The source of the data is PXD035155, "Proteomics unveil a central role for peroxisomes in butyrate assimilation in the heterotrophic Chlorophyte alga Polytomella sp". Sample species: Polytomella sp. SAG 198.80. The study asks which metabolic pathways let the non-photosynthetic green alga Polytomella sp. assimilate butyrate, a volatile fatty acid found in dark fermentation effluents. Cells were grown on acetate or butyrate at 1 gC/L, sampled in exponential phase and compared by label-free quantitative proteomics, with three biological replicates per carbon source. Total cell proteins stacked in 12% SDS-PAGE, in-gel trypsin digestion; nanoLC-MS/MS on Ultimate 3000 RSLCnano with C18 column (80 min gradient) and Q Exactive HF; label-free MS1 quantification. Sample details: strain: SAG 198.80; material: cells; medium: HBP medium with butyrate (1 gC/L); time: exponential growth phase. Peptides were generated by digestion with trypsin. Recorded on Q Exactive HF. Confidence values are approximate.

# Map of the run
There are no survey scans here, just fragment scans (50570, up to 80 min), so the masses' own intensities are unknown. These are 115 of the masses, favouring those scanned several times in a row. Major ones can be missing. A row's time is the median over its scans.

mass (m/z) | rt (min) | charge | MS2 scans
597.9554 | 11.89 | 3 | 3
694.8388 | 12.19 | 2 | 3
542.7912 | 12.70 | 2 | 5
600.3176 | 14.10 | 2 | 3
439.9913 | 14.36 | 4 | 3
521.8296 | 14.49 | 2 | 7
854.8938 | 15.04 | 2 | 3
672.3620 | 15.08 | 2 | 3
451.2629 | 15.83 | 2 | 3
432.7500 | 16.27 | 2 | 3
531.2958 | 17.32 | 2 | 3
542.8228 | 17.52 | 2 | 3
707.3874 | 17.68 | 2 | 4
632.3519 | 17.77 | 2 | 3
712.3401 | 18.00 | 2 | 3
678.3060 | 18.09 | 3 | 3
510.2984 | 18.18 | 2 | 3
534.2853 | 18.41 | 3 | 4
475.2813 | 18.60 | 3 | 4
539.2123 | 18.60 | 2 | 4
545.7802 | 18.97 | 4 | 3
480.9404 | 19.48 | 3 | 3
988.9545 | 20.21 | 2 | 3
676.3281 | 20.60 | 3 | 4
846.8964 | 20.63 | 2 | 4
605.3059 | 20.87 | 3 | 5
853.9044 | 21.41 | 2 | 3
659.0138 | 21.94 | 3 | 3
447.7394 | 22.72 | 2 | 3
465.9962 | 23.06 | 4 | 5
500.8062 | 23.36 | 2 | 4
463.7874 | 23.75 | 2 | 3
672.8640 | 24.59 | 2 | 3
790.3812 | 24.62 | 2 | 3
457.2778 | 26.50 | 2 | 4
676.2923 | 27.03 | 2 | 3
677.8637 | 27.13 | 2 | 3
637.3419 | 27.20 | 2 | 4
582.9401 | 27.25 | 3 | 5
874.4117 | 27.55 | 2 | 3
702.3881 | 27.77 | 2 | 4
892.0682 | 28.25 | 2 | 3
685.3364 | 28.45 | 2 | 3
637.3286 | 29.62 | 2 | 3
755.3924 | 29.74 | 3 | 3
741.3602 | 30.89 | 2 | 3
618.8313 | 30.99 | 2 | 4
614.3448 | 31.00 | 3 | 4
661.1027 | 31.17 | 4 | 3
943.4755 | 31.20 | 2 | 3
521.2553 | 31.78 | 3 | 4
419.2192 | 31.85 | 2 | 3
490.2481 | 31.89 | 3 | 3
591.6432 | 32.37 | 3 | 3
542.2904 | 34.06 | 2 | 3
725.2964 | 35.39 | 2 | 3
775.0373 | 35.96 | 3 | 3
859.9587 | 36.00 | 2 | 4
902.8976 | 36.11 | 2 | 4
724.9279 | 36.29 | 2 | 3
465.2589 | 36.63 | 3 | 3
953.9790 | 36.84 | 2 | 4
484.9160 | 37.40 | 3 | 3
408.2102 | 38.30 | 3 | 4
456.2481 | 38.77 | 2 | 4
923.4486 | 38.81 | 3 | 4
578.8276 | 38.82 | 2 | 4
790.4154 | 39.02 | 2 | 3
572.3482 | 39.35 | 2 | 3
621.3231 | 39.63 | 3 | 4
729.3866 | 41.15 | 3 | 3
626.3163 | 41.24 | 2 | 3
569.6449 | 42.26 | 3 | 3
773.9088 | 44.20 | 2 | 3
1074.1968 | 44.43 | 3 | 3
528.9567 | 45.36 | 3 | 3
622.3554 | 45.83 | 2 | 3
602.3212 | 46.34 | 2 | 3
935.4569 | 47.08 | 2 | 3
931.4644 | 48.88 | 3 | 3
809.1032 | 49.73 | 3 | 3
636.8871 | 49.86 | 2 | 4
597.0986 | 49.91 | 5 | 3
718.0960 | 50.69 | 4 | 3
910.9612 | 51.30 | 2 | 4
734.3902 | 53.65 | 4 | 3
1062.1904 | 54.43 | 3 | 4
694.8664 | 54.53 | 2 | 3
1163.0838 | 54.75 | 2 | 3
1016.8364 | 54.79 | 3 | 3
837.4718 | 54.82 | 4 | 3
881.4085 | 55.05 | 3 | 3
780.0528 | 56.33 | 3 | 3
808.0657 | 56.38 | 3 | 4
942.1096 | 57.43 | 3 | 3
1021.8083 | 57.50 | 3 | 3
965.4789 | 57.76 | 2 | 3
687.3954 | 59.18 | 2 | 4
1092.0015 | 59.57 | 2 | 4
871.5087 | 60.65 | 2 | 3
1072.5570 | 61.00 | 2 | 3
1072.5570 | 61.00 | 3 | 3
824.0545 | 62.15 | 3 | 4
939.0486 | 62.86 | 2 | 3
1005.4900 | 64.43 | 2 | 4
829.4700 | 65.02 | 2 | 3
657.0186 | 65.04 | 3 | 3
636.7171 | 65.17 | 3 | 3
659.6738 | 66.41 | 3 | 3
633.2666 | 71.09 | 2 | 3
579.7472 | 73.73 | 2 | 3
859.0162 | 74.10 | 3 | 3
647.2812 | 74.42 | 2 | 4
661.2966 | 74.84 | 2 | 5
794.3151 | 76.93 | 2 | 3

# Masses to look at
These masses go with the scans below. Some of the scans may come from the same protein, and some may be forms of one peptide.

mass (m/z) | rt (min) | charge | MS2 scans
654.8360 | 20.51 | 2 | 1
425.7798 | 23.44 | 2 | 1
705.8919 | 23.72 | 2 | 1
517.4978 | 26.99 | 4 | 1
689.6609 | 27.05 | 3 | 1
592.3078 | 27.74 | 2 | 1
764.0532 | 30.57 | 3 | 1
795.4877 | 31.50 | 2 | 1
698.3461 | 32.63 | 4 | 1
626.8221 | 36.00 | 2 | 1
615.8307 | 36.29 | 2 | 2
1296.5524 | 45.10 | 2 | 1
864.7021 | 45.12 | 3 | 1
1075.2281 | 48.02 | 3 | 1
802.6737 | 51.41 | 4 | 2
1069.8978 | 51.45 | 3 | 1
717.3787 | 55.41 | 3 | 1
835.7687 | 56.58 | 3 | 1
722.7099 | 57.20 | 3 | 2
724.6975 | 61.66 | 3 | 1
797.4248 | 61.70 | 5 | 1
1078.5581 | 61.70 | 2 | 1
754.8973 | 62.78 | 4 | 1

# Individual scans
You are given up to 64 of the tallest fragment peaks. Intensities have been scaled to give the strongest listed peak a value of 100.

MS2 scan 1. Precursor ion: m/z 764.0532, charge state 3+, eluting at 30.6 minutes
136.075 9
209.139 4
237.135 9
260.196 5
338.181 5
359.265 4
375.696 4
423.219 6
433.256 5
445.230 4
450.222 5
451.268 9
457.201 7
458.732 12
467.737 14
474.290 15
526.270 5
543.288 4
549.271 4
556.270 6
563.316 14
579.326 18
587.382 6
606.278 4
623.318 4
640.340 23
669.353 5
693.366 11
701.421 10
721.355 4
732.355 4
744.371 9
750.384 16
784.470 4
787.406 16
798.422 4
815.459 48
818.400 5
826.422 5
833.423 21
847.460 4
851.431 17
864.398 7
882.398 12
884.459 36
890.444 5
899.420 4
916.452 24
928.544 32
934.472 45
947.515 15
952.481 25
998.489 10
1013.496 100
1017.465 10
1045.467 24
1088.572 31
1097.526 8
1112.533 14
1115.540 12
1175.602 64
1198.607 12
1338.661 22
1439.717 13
Candidates, best first:
1. HVTIQNGTTYSC(+57.02)INNIDVLK | firm, 99%
Fragment annotation: {"Imm-Y": 136.075, "a2": 209.139, "b2": 237.135, "y2": 260.196, "b3": 338.181, "y3": 359.265, "b7²⁺": 375.696, "b4-H2O": 433.256, "b4": 451.268, "internal NNID": 457.201, "b9-H2O²⁺": 467.737, "y4": 474.290, "b10-H2O²⁺": 549.271, "b5": 579.326, "y5": 587.382, "b6": 693.366, "y6": 701.421, "b7": 750.384, "y7-NH3": 798.422, "y7": 815.459, "b8-H2O": 833.423, "b8": 851.431, "y8": 928.544, "b9-H2O": 934.472, "b9": 952.481, "y9": 1088.572, "b10-H2O": 1097.526, "b10": 1115.540, "y10": 1175.602, "y11": 1338.661, "y12": 1439.717}

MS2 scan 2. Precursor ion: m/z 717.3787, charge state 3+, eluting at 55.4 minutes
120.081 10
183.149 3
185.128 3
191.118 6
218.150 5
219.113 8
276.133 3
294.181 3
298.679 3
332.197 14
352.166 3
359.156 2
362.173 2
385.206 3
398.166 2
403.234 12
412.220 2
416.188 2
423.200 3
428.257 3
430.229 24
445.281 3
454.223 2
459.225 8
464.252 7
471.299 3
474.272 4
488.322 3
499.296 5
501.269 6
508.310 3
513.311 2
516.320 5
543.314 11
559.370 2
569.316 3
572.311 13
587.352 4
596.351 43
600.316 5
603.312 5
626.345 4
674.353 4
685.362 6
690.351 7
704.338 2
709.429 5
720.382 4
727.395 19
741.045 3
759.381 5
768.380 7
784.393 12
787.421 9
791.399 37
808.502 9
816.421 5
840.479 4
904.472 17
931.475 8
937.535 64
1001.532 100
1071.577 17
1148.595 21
Candidates, best first:
1. AFLALAEASQFPITM(+15.99)LPDAK | firm, 99%
Fragment annotation: {"Imm-F": 120.081, "internal LA": 185.128, "a2": 191.118, "y2": 218.150, "b2": 219.113, "internal QF": 276.133, "b3": 332.197, "internal AEAS": 359.156, "internal ITM(+15.99)": 362.173, "internal ALAE": 385.206, "b4": 403.234, "y4-H2O": 412.220, "y4": 430.229, "internal FLAL": 445.281, "internal PITM(+15.99)": 459.225, "a5": 488.322, "y9²⁺": 501.269, "b5": 516.320, "y5": 543.314, "internal PITM(+15.99)L": 572.311, "b6": 587.352, "y6-CH4SO": 626.345, "y6": 690.351, "y7-CH4SO": 727.395, "y7": 791.399, "y8-CH4SO": 840.479, "y8": 904.472, "y9-CH4SO": 937.535, "y9": 1001.532, "y10": 1148.595}

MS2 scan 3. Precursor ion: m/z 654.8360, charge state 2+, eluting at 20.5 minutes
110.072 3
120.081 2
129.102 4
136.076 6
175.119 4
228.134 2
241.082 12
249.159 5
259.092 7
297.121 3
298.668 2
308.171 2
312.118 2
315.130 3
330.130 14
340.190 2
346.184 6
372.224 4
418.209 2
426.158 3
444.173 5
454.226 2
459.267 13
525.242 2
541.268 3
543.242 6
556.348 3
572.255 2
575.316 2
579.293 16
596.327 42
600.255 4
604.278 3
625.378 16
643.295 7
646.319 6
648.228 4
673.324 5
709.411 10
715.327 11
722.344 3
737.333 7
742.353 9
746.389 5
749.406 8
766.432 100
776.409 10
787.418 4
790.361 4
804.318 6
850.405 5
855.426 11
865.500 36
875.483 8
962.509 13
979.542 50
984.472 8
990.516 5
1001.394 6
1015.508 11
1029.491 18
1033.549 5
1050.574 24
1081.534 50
Candidates, best first:
1. (+42.01)-SEANVGIHLGNR | firm, 99%
Fragment annotation: {"Imm-H": 110.072, "y1": 175.119, "b2-H2O": 241.082, "b2": 259.092, "internal EAN-H2O": 297.121, "internal GIH": 308.171, "b3-H2O": 312.118, "internal EAN": 315.130, "b3": 330.130, "y3": 346.184, "b4-H2O": 426.158, "b4": 444.173, "y4": 459.267, "b5": 543.242, "y5": 596.327, "parent-NH3²⁺": 646.319, "y6": 709.411, "y7-NH3": 749.406, "y7": 766.432, "b8": 850.405, "y8": 865.500, "y9-NH3": 962.509, "y9": 979.542, "y10-NH3": 1033.549, "y10": 1050.574}

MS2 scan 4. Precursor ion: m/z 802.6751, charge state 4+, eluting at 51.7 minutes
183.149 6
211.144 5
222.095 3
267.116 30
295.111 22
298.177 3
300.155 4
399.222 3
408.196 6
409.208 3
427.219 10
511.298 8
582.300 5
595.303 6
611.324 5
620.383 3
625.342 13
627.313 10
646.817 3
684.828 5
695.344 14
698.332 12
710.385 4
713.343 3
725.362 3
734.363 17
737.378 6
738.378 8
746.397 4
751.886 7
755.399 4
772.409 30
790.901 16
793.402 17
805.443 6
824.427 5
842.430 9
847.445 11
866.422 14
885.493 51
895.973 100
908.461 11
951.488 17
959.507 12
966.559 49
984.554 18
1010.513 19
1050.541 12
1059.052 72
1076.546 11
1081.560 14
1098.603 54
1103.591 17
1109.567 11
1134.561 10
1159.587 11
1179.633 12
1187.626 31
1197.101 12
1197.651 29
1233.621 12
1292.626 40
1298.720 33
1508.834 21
Candidates, best first:
1. MYLPLSEPAPLKDDEPITVNVLFNHVQK | good, 90%
Fragment annotation: {"a2": 267.116, "b2": 295.111, "internal PLS": 298.177, "b3": 408.196, "internal PLSE": 427.219, "y4": 511.298, "internal PLSEPA": 595.303, "y5": 625.342, "internal PLKDDE": 698.332, "y6": 772.409, "y7": 885.493, "y8": 984.554, "y9": 1098.603, "y19²⁺": 1103.591, "y11": 1298.720}

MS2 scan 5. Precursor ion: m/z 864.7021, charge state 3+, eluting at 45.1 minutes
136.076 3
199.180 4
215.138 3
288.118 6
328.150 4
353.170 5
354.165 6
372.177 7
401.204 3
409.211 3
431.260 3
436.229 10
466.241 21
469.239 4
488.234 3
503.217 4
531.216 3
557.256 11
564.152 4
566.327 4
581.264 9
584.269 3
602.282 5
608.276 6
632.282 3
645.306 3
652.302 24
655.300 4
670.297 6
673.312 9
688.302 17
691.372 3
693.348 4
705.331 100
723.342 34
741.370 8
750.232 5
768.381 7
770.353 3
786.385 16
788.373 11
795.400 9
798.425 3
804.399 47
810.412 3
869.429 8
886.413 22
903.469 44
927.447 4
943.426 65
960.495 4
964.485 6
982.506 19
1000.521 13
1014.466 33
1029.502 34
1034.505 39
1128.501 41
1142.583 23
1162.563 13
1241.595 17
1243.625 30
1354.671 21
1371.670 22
Candidates, best first:
1. ELEMVWC(+57.02)C(+57.02)NELNAGYAADGYAR | firm, 99%
Fragment annotation: {"Imm-Y": 136.076, "a2": 215.138, "y7-H2O²⁺": 353.170, "b3-H2O": 354.165, "b3": 372.177, "y3": 409.211, "y4": 466.241, "b4": 503.217, "internal C(+57.02)C(+57.02)NE": 564.152, "y5": 581.264, "b5-H2O": 584.269, "b5": 602.282, "y6": 652.302, "y7-H2O": 705.331, "y7": 723.342, "b6-H2O": 770.353, "b6": 788.373, "y8": 886.413, "y9": 943.426, "y10": 1014.466, "y11": 1128.501, "y12": 1241.595}
Probable co-eluting peptide: TADISGQITLPETTQMVVPGDNFR (3+, m/z 864.10): b3 288.118, b4 401.204, y3 436.229, b5 488.234, y5 608.276, b7 673.312, y7 804.399, y8 903.469, y9 1034.505, y10 1162.563

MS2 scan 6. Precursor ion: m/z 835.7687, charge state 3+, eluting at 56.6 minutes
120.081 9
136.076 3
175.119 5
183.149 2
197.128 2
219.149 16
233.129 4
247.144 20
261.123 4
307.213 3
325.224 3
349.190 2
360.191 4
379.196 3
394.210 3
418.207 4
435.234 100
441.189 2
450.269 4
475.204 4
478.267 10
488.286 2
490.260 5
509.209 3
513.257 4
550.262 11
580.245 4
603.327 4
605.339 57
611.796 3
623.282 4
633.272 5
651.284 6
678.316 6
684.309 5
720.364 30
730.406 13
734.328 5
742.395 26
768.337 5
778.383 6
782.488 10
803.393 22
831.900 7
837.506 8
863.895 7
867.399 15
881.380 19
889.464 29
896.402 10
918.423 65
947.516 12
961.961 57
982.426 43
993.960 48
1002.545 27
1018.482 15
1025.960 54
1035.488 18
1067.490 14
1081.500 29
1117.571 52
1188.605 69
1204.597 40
Candidates, best first:
1. KPVYIEISC(+57.02)NIADLFHPSFVR | firm, 99%
Fragment annotation: {"Imm-F": 120.081, "Imm-Y": 136.076, "y1": 175.119, "b3-H2O": 307.213, "b3": 325.224, "internal PVY": 360.191, "b4": 488.286, "y5": 605.339, "b6": 730.406, "y6": 742.395, "y14²⁺": 831.900, "y7": 889.464, "y8": 1002.545, "y9": 1117.571, "y10": 1188.605, "b10": 1204.597}

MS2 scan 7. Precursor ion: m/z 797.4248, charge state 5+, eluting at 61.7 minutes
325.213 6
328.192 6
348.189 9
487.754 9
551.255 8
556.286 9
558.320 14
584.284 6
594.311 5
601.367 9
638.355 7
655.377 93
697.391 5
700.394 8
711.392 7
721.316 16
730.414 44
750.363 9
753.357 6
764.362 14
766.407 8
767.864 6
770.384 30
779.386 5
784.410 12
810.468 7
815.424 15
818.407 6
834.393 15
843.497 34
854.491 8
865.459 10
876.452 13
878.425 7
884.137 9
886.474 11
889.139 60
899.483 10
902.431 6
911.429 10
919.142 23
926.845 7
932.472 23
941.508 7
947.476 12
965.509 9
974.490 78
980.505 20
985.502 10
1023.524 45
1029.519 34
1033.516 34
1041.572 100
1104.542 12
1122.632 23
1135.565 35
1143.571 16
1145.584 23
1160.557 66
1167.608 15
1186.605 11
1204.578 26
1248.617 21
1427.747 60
Candidates, best first:
1. KPVYIEISC(+57.02)NIADLFHPSFVRPAVPFSIEPPLSNK as its M+1 isotope | good, 85%
2. KPVYIEISC(+57.02)N(+0.98)IADLFHPSFVRPAVPFSIEPPLSNK | speculative, 5%
A deamidated peptide is hard to tell from a heavier isotope of the unmodified one.
Fragment annotation for the first candidate: {"y6²⁺": 328.192, "y3": 348.189, "y5": 558.320, "b5": 601.367, "y6-NH3": 638.355, "y6": 655.377, "b6": 730.414, "y7-H2O": 766.407, "y7": 784.410, "b7": 843.497, "y23³⁺": 865.459, "y24³⁺": 889.139, "y25³⁺": 926.845, "y19²⁺": 1041.572, "b10-H2O": 1186.605}

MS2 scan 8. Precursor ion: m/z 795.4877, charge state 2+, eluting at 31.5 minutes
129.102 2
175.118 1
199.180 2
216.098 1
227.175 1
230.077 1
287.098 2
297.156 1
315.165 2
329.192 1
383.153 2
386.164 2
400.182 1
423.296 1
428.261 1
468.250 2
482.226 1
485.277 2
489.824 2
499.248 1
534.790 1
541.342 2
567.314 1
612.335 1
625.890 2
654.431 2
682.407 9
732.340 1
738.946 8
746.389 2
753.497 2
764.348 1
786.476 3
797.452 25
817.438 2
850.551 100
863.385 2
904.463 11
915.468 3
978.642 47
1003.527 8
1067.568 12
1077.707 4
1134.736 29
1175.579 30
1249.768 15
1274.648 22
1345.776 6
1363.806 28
Candidates, best first:
1. ILNN(+0.98)GVKPVLLVGPR | firm, 98%
Fragment annotation: {"y1": 175.118, "a2": 199.180, "b2": 227.175, "internal NN(+0.98)": 230.077, "internal NN(+0.98)G": 287.098, "y3": 329.192, "internal NN(+0.98)GV": 386.164, "internal LNN(+0.98)G": 400.182, "internal PVLL": 423.296, "y4": 428.261, "y9²⁺": 489.824, "y5": 541.342, "b6": 612.335, "y6": 654.431, "y13²⁺": 682.407, "y14²⁺": 738.946, "y7": 753.497, "parent-H2O²⁺": 786.476, "y8": 850.551, "y9": 978.642, "y10": 1077.707, "y11": 1134.736, "y12": 1249.768, "y13": 1363.806}

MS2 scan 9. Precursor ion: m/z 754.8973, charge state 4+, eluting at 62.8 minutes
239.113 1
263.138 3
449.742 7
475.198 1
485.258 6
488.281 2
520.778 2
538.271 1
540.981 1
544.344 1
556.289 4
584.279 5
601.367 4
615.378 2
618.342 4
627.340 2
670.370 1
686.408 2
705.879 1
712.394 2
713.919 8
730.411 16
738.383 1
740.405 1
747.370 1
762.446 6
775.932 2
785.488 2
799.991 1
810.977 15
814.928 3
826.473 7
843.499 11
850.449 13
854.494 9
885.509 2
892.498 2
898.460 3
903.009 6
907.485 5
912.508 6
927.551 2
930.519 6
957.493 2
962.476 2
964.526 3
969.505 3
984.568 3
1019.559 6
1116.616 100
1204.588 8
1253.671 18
Relative to scan 6, this peptide measures about 511.28 Da heavier. Shared peaks include scan 6's b4, b6 and b10. Moved by the same mass: that scan's y5 to 1116.616 (y10 here), y6 to 1253.671 (y11 here).
Candidates, best first:
1. KPVYIEISC(+57.02)NIADLFHPSFVRPAVPF | firm, 99%
Fragment annotation: {"y2": 263.138, "internal ISC(+57.02)N": 475.198, "b4": 488.281, "b5": 601.367, "y11-H2O²⁺": 618.342, "y11²⁺": 627.340, "b6-H2O": 712.394, "b6": 730.411, "y14²⁺": 814.928, "b7-NH3": 826.473, "b7": 843.499, "y15²⁺": 850.449, "b8-H2O": 912.508, "b8": 930.519, "y9": 1019.559, "y10": 1116.616, "b10": 1204.588, "y11": 1253.671}

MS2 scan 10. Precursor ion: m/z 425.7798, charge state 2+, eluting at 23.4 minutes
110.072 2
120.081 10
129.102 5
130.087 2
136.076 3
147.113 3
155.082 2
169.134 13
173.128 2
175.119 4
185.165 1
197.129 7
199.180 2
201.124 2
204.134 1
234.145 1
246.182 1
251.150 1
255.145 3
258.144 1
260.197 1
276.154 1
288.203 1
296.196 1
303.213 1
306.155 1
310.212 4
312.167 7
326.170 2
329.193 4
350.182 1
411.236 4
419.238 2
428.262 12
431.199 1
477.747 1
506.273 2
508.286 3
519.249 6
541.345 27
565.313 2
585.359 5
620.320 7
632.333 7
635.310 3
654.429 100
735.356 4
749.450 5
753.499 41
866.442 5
Compared with scan 8, this peptide measures about 739.42 Da lighter. Recurring here: that scan's y1, y3, y4, y5, y6 and y7.
Candidates, best first:
1. PVLLVGPR | firm, 99%
Fragment annotation: {"internal GP": 155.082, "a2": 169.134, "y1": 175.119, "b2": 197.129, "y2-NH3": 255.145, "b3": 310.212, "y3-NH3": 312.167, "y3": 329.193, "y4-NH3": 411.236, "y4": 428.262, "y5": 541.345, "y6": 654.429, "y7": 753.499}

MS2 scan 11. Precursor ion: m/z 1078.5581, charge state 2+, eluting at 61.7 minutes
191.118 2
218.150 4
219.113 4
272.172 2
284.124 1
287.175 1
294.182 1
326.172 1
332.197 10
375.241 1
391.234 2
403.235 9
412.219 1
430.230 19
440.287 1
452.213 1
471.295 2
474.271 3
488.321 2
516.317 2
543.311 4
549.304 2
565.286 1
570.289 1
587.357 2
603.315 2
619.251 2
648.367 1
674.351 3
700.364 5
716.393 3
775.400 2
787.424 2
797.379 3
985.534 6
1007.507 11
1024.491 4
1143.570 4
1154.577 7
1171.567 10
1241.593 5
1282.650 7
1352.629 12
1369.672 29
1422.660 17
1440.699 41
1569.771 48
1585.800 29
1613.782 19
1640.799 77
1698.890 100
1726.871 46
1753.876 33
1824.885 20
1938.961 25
Candidates, best first: no confident match

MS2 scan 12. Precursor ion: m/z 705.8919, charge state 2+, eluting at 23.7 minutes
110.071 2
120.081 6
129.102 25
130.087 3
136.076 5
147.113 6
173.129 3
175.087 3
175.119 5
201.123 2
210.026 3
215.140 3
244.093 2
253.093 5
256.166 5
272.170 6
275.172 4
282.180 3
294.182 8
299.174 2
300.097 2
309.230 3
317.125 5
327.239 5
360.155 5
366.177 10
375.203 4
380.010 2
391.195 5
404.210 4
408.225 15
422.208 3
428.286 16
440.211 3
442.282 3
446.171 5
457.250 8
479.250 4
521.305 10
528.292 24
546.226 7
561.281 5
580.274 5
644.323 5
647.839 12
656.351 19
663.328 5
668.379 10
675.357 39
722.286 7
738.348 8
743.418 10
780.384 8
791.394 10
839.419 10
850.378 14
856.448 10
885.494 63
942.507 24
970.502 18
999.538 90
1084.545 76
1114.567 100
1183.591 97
Candidates, best first:
1. VKVNNTSFINFK | firm, 99%
Fragment annotation: {"Imm-F": 120.081, "y1-H2O": 129.102, "y1-NH3": 130.087, "y1": 147.113, "y2": 294.182, "b3-H2O": 309.230, "b3": 327.239, "internal FIN": 375.203, "y3-NH3": 391.195, "y3": 408.225, "y4": 521.305, "y11-NH3²⁺": 647.839, "y11²⁺": 656.351, "y5": 668.379, "b7": 743.418, "y7-NH3": 839.419, "y7": 856.448, "y8": 970.502, "y9": 1084.545, "y10": 1183.591}

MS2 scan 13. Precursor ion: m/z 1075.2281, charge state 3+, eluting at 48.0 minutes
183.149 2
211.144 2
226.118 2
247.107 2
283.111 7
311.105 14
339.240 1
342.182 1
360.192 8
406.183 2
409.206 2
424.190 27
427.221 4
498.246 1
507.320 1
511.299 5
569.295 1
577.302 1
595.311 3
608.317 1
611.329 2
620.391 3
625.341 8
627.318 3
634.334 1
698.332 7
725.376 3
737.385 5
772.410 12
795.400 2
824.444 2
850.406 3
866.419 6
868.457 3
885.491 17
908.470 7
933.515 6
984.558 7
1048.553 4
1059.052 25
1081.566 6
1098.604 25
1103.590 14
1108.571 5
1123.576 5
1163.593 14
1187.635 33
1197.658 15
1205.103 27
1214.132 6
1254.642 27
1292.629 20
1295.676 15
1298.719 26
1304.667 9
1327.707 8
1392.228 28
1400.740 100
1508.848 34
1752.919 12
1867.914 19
Compared with scan 4, this peptide measures about 15.99 Da heavier. The peaks in common include scan 4's y4, y5, y6, y7, y8, y9, y11 and y19²⁺. Moved by the same mass: that scan's b2 to 311.105, b3 to 424.190.
Candidates, best first:
1. M(+15.99)YLPLSEPAPLKDDEPITVNVLFNHVQK | firm, 99%
Fragment annotation: {"internal LP-CO": 183.149, "internal LP": 211.144, "b2-CH4SO": 247.107, "a2": 283.111, "b2": 311.105, "internal PLK": 339.240, "b3-CH4SO": 360.192, "b3-H2O": 406.183, "b3": 424.190, "internal PLSE": 427.221, "internal FNHV": 498.246, "y4": 511.299, "internal PLKDD": 569.295, "internal PLSEPA": 595.311, "y5-NH3": 608.317, "y5": 625.341, "b5": 634.334, "internal PLKDDE": 698.332, "y6": 772.410, "b7": 850.406, "y7-NH3": 868.457, "y7": 885.491, "y8": 984.558, "y9-NH3": 1081.566, "y9": 1098.604, "y19²⁺": 1103.590, "y21²⁺": 1187.635, "y10": 1197.658, "y23²⁺": 1295.676, "y11": 1298.719, "y25-NH3²⁺": 1392.228, "y25²⁺": 1400.740, "y13": 1508.848, "y15": 1752.919}

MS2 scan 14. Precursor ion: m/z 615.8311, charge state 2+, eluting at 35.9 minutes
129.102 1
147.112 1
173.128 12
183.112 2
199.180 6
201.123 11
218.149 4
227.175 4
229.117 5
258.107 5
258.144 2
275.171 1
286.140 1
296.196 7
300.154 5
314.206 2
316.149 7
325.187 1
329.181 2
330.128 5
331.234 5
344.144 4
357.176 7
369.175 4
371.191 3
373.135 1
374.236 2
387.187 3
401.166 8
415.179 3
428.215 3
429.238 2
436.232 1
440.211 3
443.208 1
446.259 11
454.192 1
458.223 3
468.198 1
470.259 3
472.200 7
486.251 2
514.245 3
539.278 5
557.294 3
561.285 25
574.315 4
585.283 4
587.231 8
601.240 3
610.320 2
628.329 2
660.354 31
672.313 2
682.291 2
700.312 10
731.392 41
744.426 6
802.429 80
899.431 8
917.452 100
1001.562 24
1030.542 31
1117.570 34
Candidates, best first:
1. LSLDAAVDDIAK | firm, 99%
Fragment annotation: {"y1-H2O": 129.102, "y1": 147.112, "a2": 173.128, "b2-H2O": 183.112, "b2": 201.123, "y2": 218.149, "internal LD": 229.117, "internal DAA": 258.107, "internal AVD": 286.140, "b3-H2O": 296.196, "internal LDA": 300.154, "b3": 314.206, "internal SLD": 316.149, "internal VDD": 330.128, "y3": 331.234, "internal DDI": 344.144, "internal DAAV": 357.176, "internal LDAA": 371.191, "internal SLDA": 387.187, "internal AVDD": 401.166, "internal DDIA": 415.179, "b4": 429.238, "y4": 446.259, "y5": 561.285, "y6": 660.354, "y7": 731.392, "y8": 802.429, "y9": 917.452, "y10": 1030.542, "y11": 1117.570}
Probable co-eluting peptide: LLSLGGLEAVQK (2+, m/z 614.37): b2 227.175, y2 275.171, y3 374.236, y5 574.315, y7 744.426, y10 1001.562

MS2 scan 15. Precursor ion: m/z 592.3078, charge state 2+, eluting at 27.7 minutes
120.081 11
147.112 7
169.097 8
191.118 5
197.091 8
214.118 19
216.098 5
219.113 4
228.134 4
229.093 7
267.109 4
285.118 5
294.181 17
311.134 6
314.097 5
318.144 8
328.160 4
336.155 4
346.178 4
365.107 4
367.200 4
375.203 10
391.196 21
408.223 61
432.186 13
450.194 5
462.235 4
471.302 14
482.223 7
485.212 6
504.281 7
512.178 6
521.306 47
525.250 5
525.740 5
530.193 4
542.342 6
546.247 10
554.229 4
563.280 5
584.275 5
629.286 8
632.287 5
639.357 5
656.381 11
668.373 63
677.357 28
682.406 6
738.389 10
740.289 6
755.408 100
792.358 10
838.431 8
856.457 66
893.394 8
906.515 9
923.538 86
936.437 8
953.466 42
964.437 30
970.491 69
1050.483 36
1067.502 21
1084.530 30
Against scan 12, the neutral mass is about 227.17 Da lighter. The peaks in common include scan 12's y1, y2, y3, y4, y5, y7, y8 and y9.
Candidates, best first:
1. VNNTSFINFK | firm, 99%
Fragment annotation: {"Imm-F": 120.081, "y1": 147.112, "b2-NH3": 197.091, "b2": 214.118, "internal NT": 216.098, "internal IN": 228.134, "internal NN": 229.093, "y2": 294.181, "b3-NH3": 311.134, "internal TSF-H2O": 318.144, "b3": 328.160, "internal TSF": 336.155, "internal FIN": 375.203, "y3-NH3": 391.196, "y3": 408.223, "internal NTSF": 450.194, "internal SFIN": 462.235, "y4-NH3": 504.281, "y4": 521.306, "y5": 668.373, "y6-NH3": 738.389, "y6": 755.408, "y7-H2O": 838.431, "y7": 856.457, "y8-NH3": 953.466, "y8": 970.491, "y9-NH3": 1067.502, "y9": 1084.530}

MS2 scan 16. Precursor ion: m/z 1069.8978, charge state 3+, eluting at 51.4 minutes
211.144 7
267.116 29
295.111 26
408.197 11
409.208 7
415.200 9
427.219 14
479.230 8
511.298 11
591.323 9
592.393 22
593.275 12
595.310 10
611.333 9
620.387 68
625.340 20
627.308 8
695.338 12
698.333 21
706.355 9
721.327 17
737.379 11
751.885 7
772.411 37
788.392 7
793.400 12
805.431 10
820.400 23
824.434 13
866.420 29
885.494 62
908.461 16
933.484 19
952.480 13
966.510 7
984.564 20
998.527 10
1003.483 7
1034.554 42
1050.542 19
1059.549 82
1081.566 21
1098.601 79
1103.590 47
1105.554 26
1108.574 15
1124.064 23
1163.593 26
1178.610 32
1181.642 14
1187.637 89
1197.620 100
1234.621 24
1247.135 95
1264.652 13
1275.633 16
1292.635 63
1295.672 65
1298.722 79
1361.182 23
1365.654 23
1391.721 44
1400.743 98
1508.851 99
Same neutral mass as scan 4, in a different charge state and at about the same time. The peaks in common include scan 4's y4, y5, y6, y7, y8, y9, y11 and y19²⁺.
Candidates, best first:
1. MYLPLSEPAPLKDDEPITVNVLFNHVQK | firm, 99%
Fragment annotation: {"internal LP": 211.144, "a2": 267.116, "b2": 295.111, "b3": 408.197, "internal PLSE": 427.219, "y4": 511.298, "internal PLSEPA": 595.310, "y5": 625.340, "internal PLKDDE": 698.333, "y6": 772.411, "y7": 885.494, "y8": 984.564, "y17²⁺": 998.527, "y9-NH3": 1081.566, "y9": 1098.601, "y19²⁺": 1103.590, "y21²⁺": 1187.637, "y23²⁺": 1295.672, "y11": 1298.722, "y25-H2O²⁺": 1391.721, "y25²⁺": 1400.743, "y13": 1508.851}

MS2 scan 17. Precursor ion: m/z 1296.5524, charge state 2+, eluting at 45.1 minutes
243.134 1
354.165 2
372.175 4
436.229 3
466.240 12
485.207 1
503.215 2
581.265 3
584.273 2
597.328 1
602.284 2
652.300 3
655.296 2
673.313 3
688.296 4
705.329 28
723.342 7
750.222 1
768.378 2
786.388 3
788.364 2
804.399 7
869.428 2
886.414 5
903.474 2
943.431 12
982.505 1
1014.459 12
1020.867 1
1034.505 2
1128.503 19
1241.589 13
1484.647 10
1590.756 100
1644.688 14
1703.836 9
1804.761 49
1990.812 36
The same neutral mass as scan 5, in a different charge state and at about the same time. Shared peaks include scan 5's y5, y6, y7, y8, y9, y10, y11 and y12.
Candidates, best first:
1. ELEMVWC(+57.02)C(+57.02)NELNAGYAADGYAR | firm, 99%
Fragment annotation: {"b2": 243.134, "b3-H2O": 354.165, "b3": 372.175, "y4": 466.240, "b4-H2O": 485.207, "b4": 503.215, "y5": 581.265, "b5-H2O": 584.273, "b5": 602.284, "y6": 652.300, "y7-H2O": 705.329, "y7": 723.342, "b6": 788.364, "y8": 886.414, "y9": 943.431, "y10": 1014.459, "y11": 1128.503, "y12": 1241.589, "y15": 1644.688, "y17": 1990.812}

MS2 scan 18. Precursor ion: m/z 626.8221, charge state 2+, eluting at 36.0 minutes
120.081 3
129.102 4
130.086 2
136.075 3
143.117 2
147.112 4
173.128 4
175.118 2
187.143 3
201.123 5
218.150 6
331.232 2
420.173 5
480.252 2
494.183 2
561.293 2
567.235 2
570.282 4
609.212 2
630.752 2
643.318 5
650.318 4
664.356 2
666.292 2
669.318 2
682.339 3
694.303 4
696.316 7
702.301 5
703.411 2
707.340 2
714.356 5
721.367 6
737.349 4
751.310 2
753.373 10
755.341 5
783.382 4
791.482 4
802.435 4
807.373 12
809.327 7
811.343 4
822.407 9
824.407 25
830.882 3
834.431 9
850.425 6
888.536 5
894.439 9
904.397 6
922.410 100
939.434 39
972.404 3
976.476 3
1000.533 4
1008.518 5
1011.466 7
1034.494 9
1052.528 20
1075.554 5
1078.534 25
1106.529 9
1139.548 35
Against scan 14, this peptide measures about 21.98 Da heavier. Shared peaks include that scan's b2, y1, y2 and y3. Moved by the same mass: that scan's y6 to 682.339, y7 to 753.373, y8 to 824.407, y9 to 939.434, y10 to 1052.528.
Candidates, best first:
1. LSLDAAVDDIAK plus a sodium ion in place of a proton (+21.982 Da), site not determined | good, 90%
Fragment annotation: {"y1-H2O": 129.102, "y1-NH3": 130.086, "y1": 147.112, "a2": 173.128, "b2": 201.123, "y2": 218.150, "y3": 331.232, "y11²⁺": 570.282, "y6": 682.339, "y7": 753.373, "b8": 807.373, "y8": 824.407, "b9-H2O": 904.397, "b9": 922.410, "y9": 939.434, "y10-H2O": 1034.494, "y10": 1052.528, "a11": 1078.534, "b11": 1106.529, "y11": 1139.548}

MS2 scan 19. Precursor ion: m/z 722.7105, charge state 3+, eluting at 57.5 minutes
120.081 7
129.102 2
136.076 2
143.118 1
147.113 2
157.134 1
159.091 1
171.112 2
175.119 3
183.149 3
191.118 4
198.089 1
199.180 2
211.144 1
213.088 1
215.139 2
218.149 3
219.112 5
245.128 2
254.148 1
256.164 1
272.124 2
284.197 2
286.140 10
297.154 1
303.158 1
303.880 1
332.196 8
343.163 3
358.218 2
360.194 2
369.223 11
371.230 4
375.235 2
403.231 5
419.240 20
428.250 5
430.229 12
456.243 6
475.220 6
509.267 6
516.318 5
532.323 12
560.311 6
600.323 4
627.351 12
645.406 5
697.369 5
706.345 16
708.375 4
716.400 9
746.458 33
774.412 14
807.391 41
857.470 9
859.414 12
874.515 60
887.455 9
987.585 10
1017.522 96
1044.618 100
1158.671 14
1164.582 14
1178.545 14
Against scan 2, the neutral mass is about 16.00 Da heavier. Recurring here: that scan's b2, b3, b4, b5, y2 and y4. Shifted by that mass, divided by the ion's charge: scan 2's y6 to 706.345, y7 to 807.391, y9 to 1017.522, y9²⁺ to 509.267.
Candidates, best first:
1. AFLALAEASQFPITM(+31.99)LPDAK | good, 90%
Fragment annotation: {"Imm-F": 120.081, "y1-H2O": 129.102, "y1": 147.113, "a2": 191.118, "y2": 218.149, "b2": 219.112, "internal ALA": 256.164, "internal AEA": 272.124, "b3": 332.196, "b4": 403.231, "y4": 430.229, "internal PITM(+31.99)": 475.220, "y9²⁺": 509.267, "b5": 516.318, "y6": 706.345, "b7": 716.400, "y7": 807.391, "y9": 1017.522}

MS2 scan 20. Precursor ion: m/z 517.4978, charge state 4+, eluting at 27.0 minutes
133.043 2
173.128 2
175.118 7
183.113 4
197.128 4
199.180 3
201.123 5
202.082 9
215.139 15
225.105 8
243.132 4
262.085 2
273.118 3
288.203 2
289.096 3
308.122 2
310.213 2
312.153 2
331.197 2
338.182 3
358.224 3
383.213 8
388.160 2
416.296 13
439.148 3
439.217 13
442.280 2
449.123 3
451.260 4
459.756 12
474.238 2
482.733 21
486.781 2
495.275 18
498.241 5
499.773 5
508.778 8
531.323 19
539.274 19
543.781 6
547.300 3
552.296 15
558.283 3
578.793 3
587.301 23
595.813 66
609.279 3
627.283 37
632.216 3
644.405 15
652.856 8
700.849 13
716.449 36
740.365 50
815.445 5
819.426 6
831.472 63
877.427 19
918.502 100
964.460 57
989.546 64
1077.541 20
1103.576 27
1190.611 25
Candidates, best first:
1. EVTC(+57.02)C(+57.02)QVIISHIEDAHR | firm, 99%
Fragment annotation: {"Imm-C(cam)": 133.043, "y1": 175.118, "a2": 201.123, "internal IE-CO": 215.139, "internal IE": 243.132, "internal TC(+57.02)": 262.085, "internal C(+57.02)Q": 289.096, "b3-H2O": 312.153, "internal ISH": 338.182, "y3": 383.213, "y7²⁺": 439.217, "internal C(+57.02)C(+57.02)Q": 449.123, "y8²⁺": 482.733, "y4": 498.241, "y9²⁺": 539.274, "y10-NH3²⁺": 587.301, "y10²⁺": 595.813, "y5-H2O": 609.279, "y5": 627.283, "b5-H2O": 632.216, "y6": 740.365, "y7": 877.427, "y8": 964.460, "y9": 1077.541}

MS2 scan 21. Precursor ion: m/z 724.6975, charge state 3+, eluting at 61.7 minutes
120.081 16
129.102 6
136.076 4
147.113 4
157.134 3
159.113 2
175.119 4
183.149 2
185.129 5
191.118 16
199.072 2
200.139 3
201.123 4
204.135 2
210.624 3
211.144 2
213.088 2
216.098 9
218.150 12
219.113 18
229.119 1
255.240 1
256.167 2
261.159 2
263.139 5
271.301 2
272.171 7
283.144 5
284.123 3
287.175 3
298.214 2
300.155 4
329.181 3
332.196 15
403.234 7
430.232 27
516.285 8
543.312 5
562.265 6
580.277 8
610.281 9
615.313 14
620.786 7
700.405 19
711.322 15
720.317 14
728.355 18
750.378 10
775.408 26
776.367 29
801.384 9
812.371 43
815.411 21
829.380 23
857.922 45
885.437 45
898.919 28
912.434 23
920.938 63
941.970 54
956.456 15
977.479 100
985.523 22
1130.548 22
Compared with scan 19, the neutral mass is about 5.96 Da heavier. Shared peaks include that scan's b2, b3, b4, y1, y2 and y4.
Candidates, best first:
1. AFLALAEASQFPITMLPDAK plus a potassium ion in place of a proton (+37.956 Da), site not determined | good, 90%
Fragment annotation: {"Imm-F": 120.081, "y1-H2O": 129.102, "y1": 147.113, "internal LA-CO": 157.134, "internal PI-CO": 183.149, "internal LA": 185.129, "a2": 191.118, "y2-H2O": 200.139, "y2-NH3": 201.123, "internal PI": 211.144, "internal PD": 213.088, "internal SQ": 216.098, "y2": 218.150, "b2": 219.113, "internal ALA": 256.167, "internal FL": 261.159, "internal PDA": 284.123, "internal LAL": 298.214, "b3": 332.196, "b4": 403.234, "y4": 430.232, "y5": 543.312, "y7": 775.408, "y16²⁺": 885.437, "b9": 912.434, "y17²⁺": 920.938, "y18²⁺": 977.479, "y9": 985.523}

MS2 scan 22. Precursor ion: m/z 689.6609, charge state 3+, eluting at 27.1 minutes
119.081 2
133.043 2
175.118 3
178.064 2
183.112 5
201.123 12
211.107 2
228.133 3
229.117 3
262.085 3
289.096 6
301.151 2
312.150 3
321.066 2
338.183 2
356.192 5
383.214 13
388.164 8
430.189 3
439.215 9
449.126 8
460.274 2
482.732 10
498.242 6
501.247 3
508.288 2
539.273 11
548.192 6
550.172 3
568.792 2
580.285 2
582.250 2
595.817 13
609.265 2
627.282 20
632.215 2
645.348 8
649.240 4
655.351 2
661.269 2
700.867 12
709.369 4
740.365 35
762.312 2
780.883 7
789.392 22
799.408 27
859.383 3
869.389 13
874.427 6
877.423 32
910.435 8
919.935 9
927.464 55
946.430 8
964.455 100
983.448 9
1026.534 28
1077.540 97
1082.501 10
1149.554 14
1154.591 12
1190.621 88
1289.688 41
The same neutral mass as scan 20, at another charge and at about the same time. Recurring here: scan 20's y6, y7, y7²⁺, y8, y8²⁺, y9, y9²⁺ and y10²⁺.
Candidates, best first:
1. EVTC(+57.02)C(+57.02)QVIISHIEDAHR | firm, 99%
Fragment annotation: {"Imm-C(cam)": 133.043, "y1": 175.118, "a2": 201.123, "b2-H2O": 211.107, "internal QV": 228.133, "b2": 229.117, "internal TC(+57.02)": 262.085, "internal C(+57.02)Q": 289.096, "b3-H2O": 312.150, "internal C(+57.02)C(+57.02)": 321.066, "internal ISH": 338.183, "y3": 383.214, "internal C(+57.02)QV": 388.164, "y7²⁺": 439.215, "internal C(+57.02)C(+57.02)Q": 449.126, "y8²⁺": 482.732, "y4": 498.242, "internal C(+57.02)QVI": 501.247, "y9²⁺": 539.273, "internal C(+57.02)C(+57.02)QV": 548.192, "internal TC(+57.02)C(+57.02)Q": 550.172, "y10²⁺": 595.817, "y5-H2O": 609.265, "y5": 627.282, "b5-H2O": 632.215, "y11²⁺": 645.348, "y12-NH3²⁺": 700.867, "y6": 740.365, "y13-NH3²⁺": 780.883, "y13²⁺": 789.392, "b15-H2O²⁺": 869.389, "y7": 877.423, "y15²⁺": 919.935, "y8": 964.455, "y9": 1077.540, "y10": 1190.621, "y11": 1289.688}

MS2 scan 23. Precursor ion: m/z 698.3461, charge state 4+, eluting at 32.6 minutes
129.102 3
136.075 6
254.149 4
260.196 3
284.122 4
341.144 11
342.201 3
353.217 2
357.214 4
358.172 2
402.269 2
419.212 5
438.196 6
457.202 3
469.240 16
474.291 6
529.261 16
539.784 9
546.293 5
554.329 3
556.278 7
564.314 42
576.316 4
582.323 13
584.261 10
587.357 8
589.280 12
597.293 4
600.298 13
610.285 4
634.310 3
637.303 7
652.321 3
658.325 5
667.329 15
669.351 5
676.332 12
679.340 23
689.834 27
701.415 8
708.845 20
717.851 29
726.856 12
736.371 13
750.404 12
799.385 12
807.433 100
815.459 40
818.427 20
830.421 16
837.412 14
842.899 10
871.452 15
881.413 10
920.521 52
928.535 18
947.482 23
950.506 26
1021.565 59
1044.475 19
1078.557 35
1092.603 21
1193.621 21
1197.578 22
Compared with scan 1, the neutral mass is about 500.22 Da heavier. Recurring here: that scan's y2, y4, y6, y7 and y8.
Candidates, best first:
1. IDDRHVTIQN(+0.98)GTTYSC(+57.02)INNIDVLK | firm, 98%
Fragment annotation: {"y1-H2O": 129.102, "Imm-Y": 136.075, "y2": 260.196, "b7²⁺": 419.212, "internal NNID": 457.202, "y4": 474.291, "b9²⁺": 539.784, "b10²⁺": 597.293, "b5": 637.303, "b12-H2O²⁺": 667.329, "b12²⁺": 676.332, "y6": 701.415, "b13-H2O²⁺": 717.851, "b13²⁺": 726.856, "b6": 736.371, "y14²⁺": 799.385, "y7": 815.459, "b7": 837.412, "b15-H2O²⁺": 842.899, "y8": 928.535, "b8": 950.506, "b9": 1078.557}

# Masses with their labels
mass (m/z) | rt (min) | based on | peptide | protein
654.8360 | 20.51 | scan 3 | (+42.01)-SEANVGIHLGNR | pyruvate decarboxylase (A0A7S0VED7)
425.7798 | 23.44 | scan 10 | PVLLVGPR | pyruvate decarboxylase (A0A7S0VED7)
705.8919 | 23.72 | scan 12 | VKVNNTSFINFK | pyruvate decarboxylase (A0A7S0VED7)
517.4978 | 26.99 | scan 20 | EVTC(+57.02)C(+57.02)QVIISHIEDAHR | pyruvate decarboxylase (A0A7S0VED7)
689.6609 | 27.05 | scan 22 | EVTC(+57.02)C(+57.02)QVIISHIEDAHR | pyruvate decarboxylase (A0A7S0VED7)
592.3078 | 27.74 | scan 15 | VNNTSFINFK | pyruvate decarboxylase (A0A7S0VED7)
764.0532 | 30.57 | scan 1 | HVTIQNGTTYSC(+57.02)INNIDVLK | pyruvate decarboxylase (A0A7S0VED7)
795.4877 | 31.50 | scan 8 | ILNN(+0.98)GVKPVLLVGPR | pyruvate decarboxylase (A0A7S0VED7)
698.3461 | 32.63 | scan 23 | IDDRHVTIQN(+0.98)GTTYSC(+57.02)INNIDVLK | pyruvate decarboxylase (A0A7S0VED7)
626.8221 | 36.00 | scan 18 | LSLDAAVDDIAK plus a sodium ion in place of a proton (+21.982 Da), site not determined | pyruvate decarboxylase (A0A7S0VED7)
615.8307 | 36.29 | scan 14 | LSLDAAVDDIAK | pyruvate decarboxylase (A0A7S0VED7)
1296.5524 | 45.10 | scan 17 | ELEMVWC(+57.02)C(+57.02)NELNAGYAADGYAR | pyruvate decarboxylase (A0A7S0VED7)
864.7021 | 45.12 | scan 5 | ELEMVWC(+57.02)C(+57.02)NELNAGYAADGYAR | pyruvate decarboxylase (A0A7S0VED7)
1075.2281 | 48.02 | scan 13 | M(+15.99)YLPLSEPAPLKDDEPITVNVLFNHVQK | pyruvate decarboxylase (A0A7S0VED7)
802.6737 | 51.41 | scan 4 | MYLPLSEPAPLKDDEPITVNVLFNHVQK | pyruvate decarboxylase (A0A7S0VED7)
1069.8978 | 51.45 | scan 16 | MYLPLSEPAPLKDDEPITVNVLFNHVQK | pyruvate decarboxylase (A0A7S0VED7)
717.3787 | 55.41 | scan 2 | AFLALAEASQFPITM(+15.99)LPDAK | pyruvate decarboxylase (A0A7S0VED7)
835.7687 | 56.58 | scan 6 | KPVYIEISC(+57.02)NIADLFHPSFVR | pyruvate decarboxylase (A0A7S0VED7)
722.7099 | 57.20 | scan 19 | AFLALAEASQFPITM(+31.99)LPDAK | pyruvate decarboxylase (A0A7S0VED7)
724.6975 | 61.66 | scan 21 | AFLALAEASQFPITMLPDAK with a potassium ion in place of a proton (+37.956 Da); the site is not settled | pyruvate decarboxylase (A0A7S0VED7)
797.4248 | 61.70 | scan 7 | KPVYIEISC(+57.02)NIADLFHPSFVRPAVPFSIEPPLSNK as its M+1 isotope | pyruvate decarboxylase (A0A7S0VED7)
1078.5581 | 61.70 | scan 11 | unknown | -
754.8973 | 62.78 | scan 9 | KPVYIEISC(+57.02)NIADLFHPSFVRPAVPF | pyruvate decarboxylase (A0A7S0VED7)

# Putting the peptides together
- Scans 1, 2, 3, 4, 5, 6, 7, 8, 9, 10, 12, 13, 14, 15, 16, 17, 18, 19, 20, 21, 22 and 23: 15 peptides of pyruvate decarboxylase (PPAR00522_LOCUS19080, A0A7S0VED7, Polytomella parva). These scans cover residues 2-13, 42-63, 132-148, 162-223, 232-251, 311-334, 340-351 and 353-380 of its 570 residues.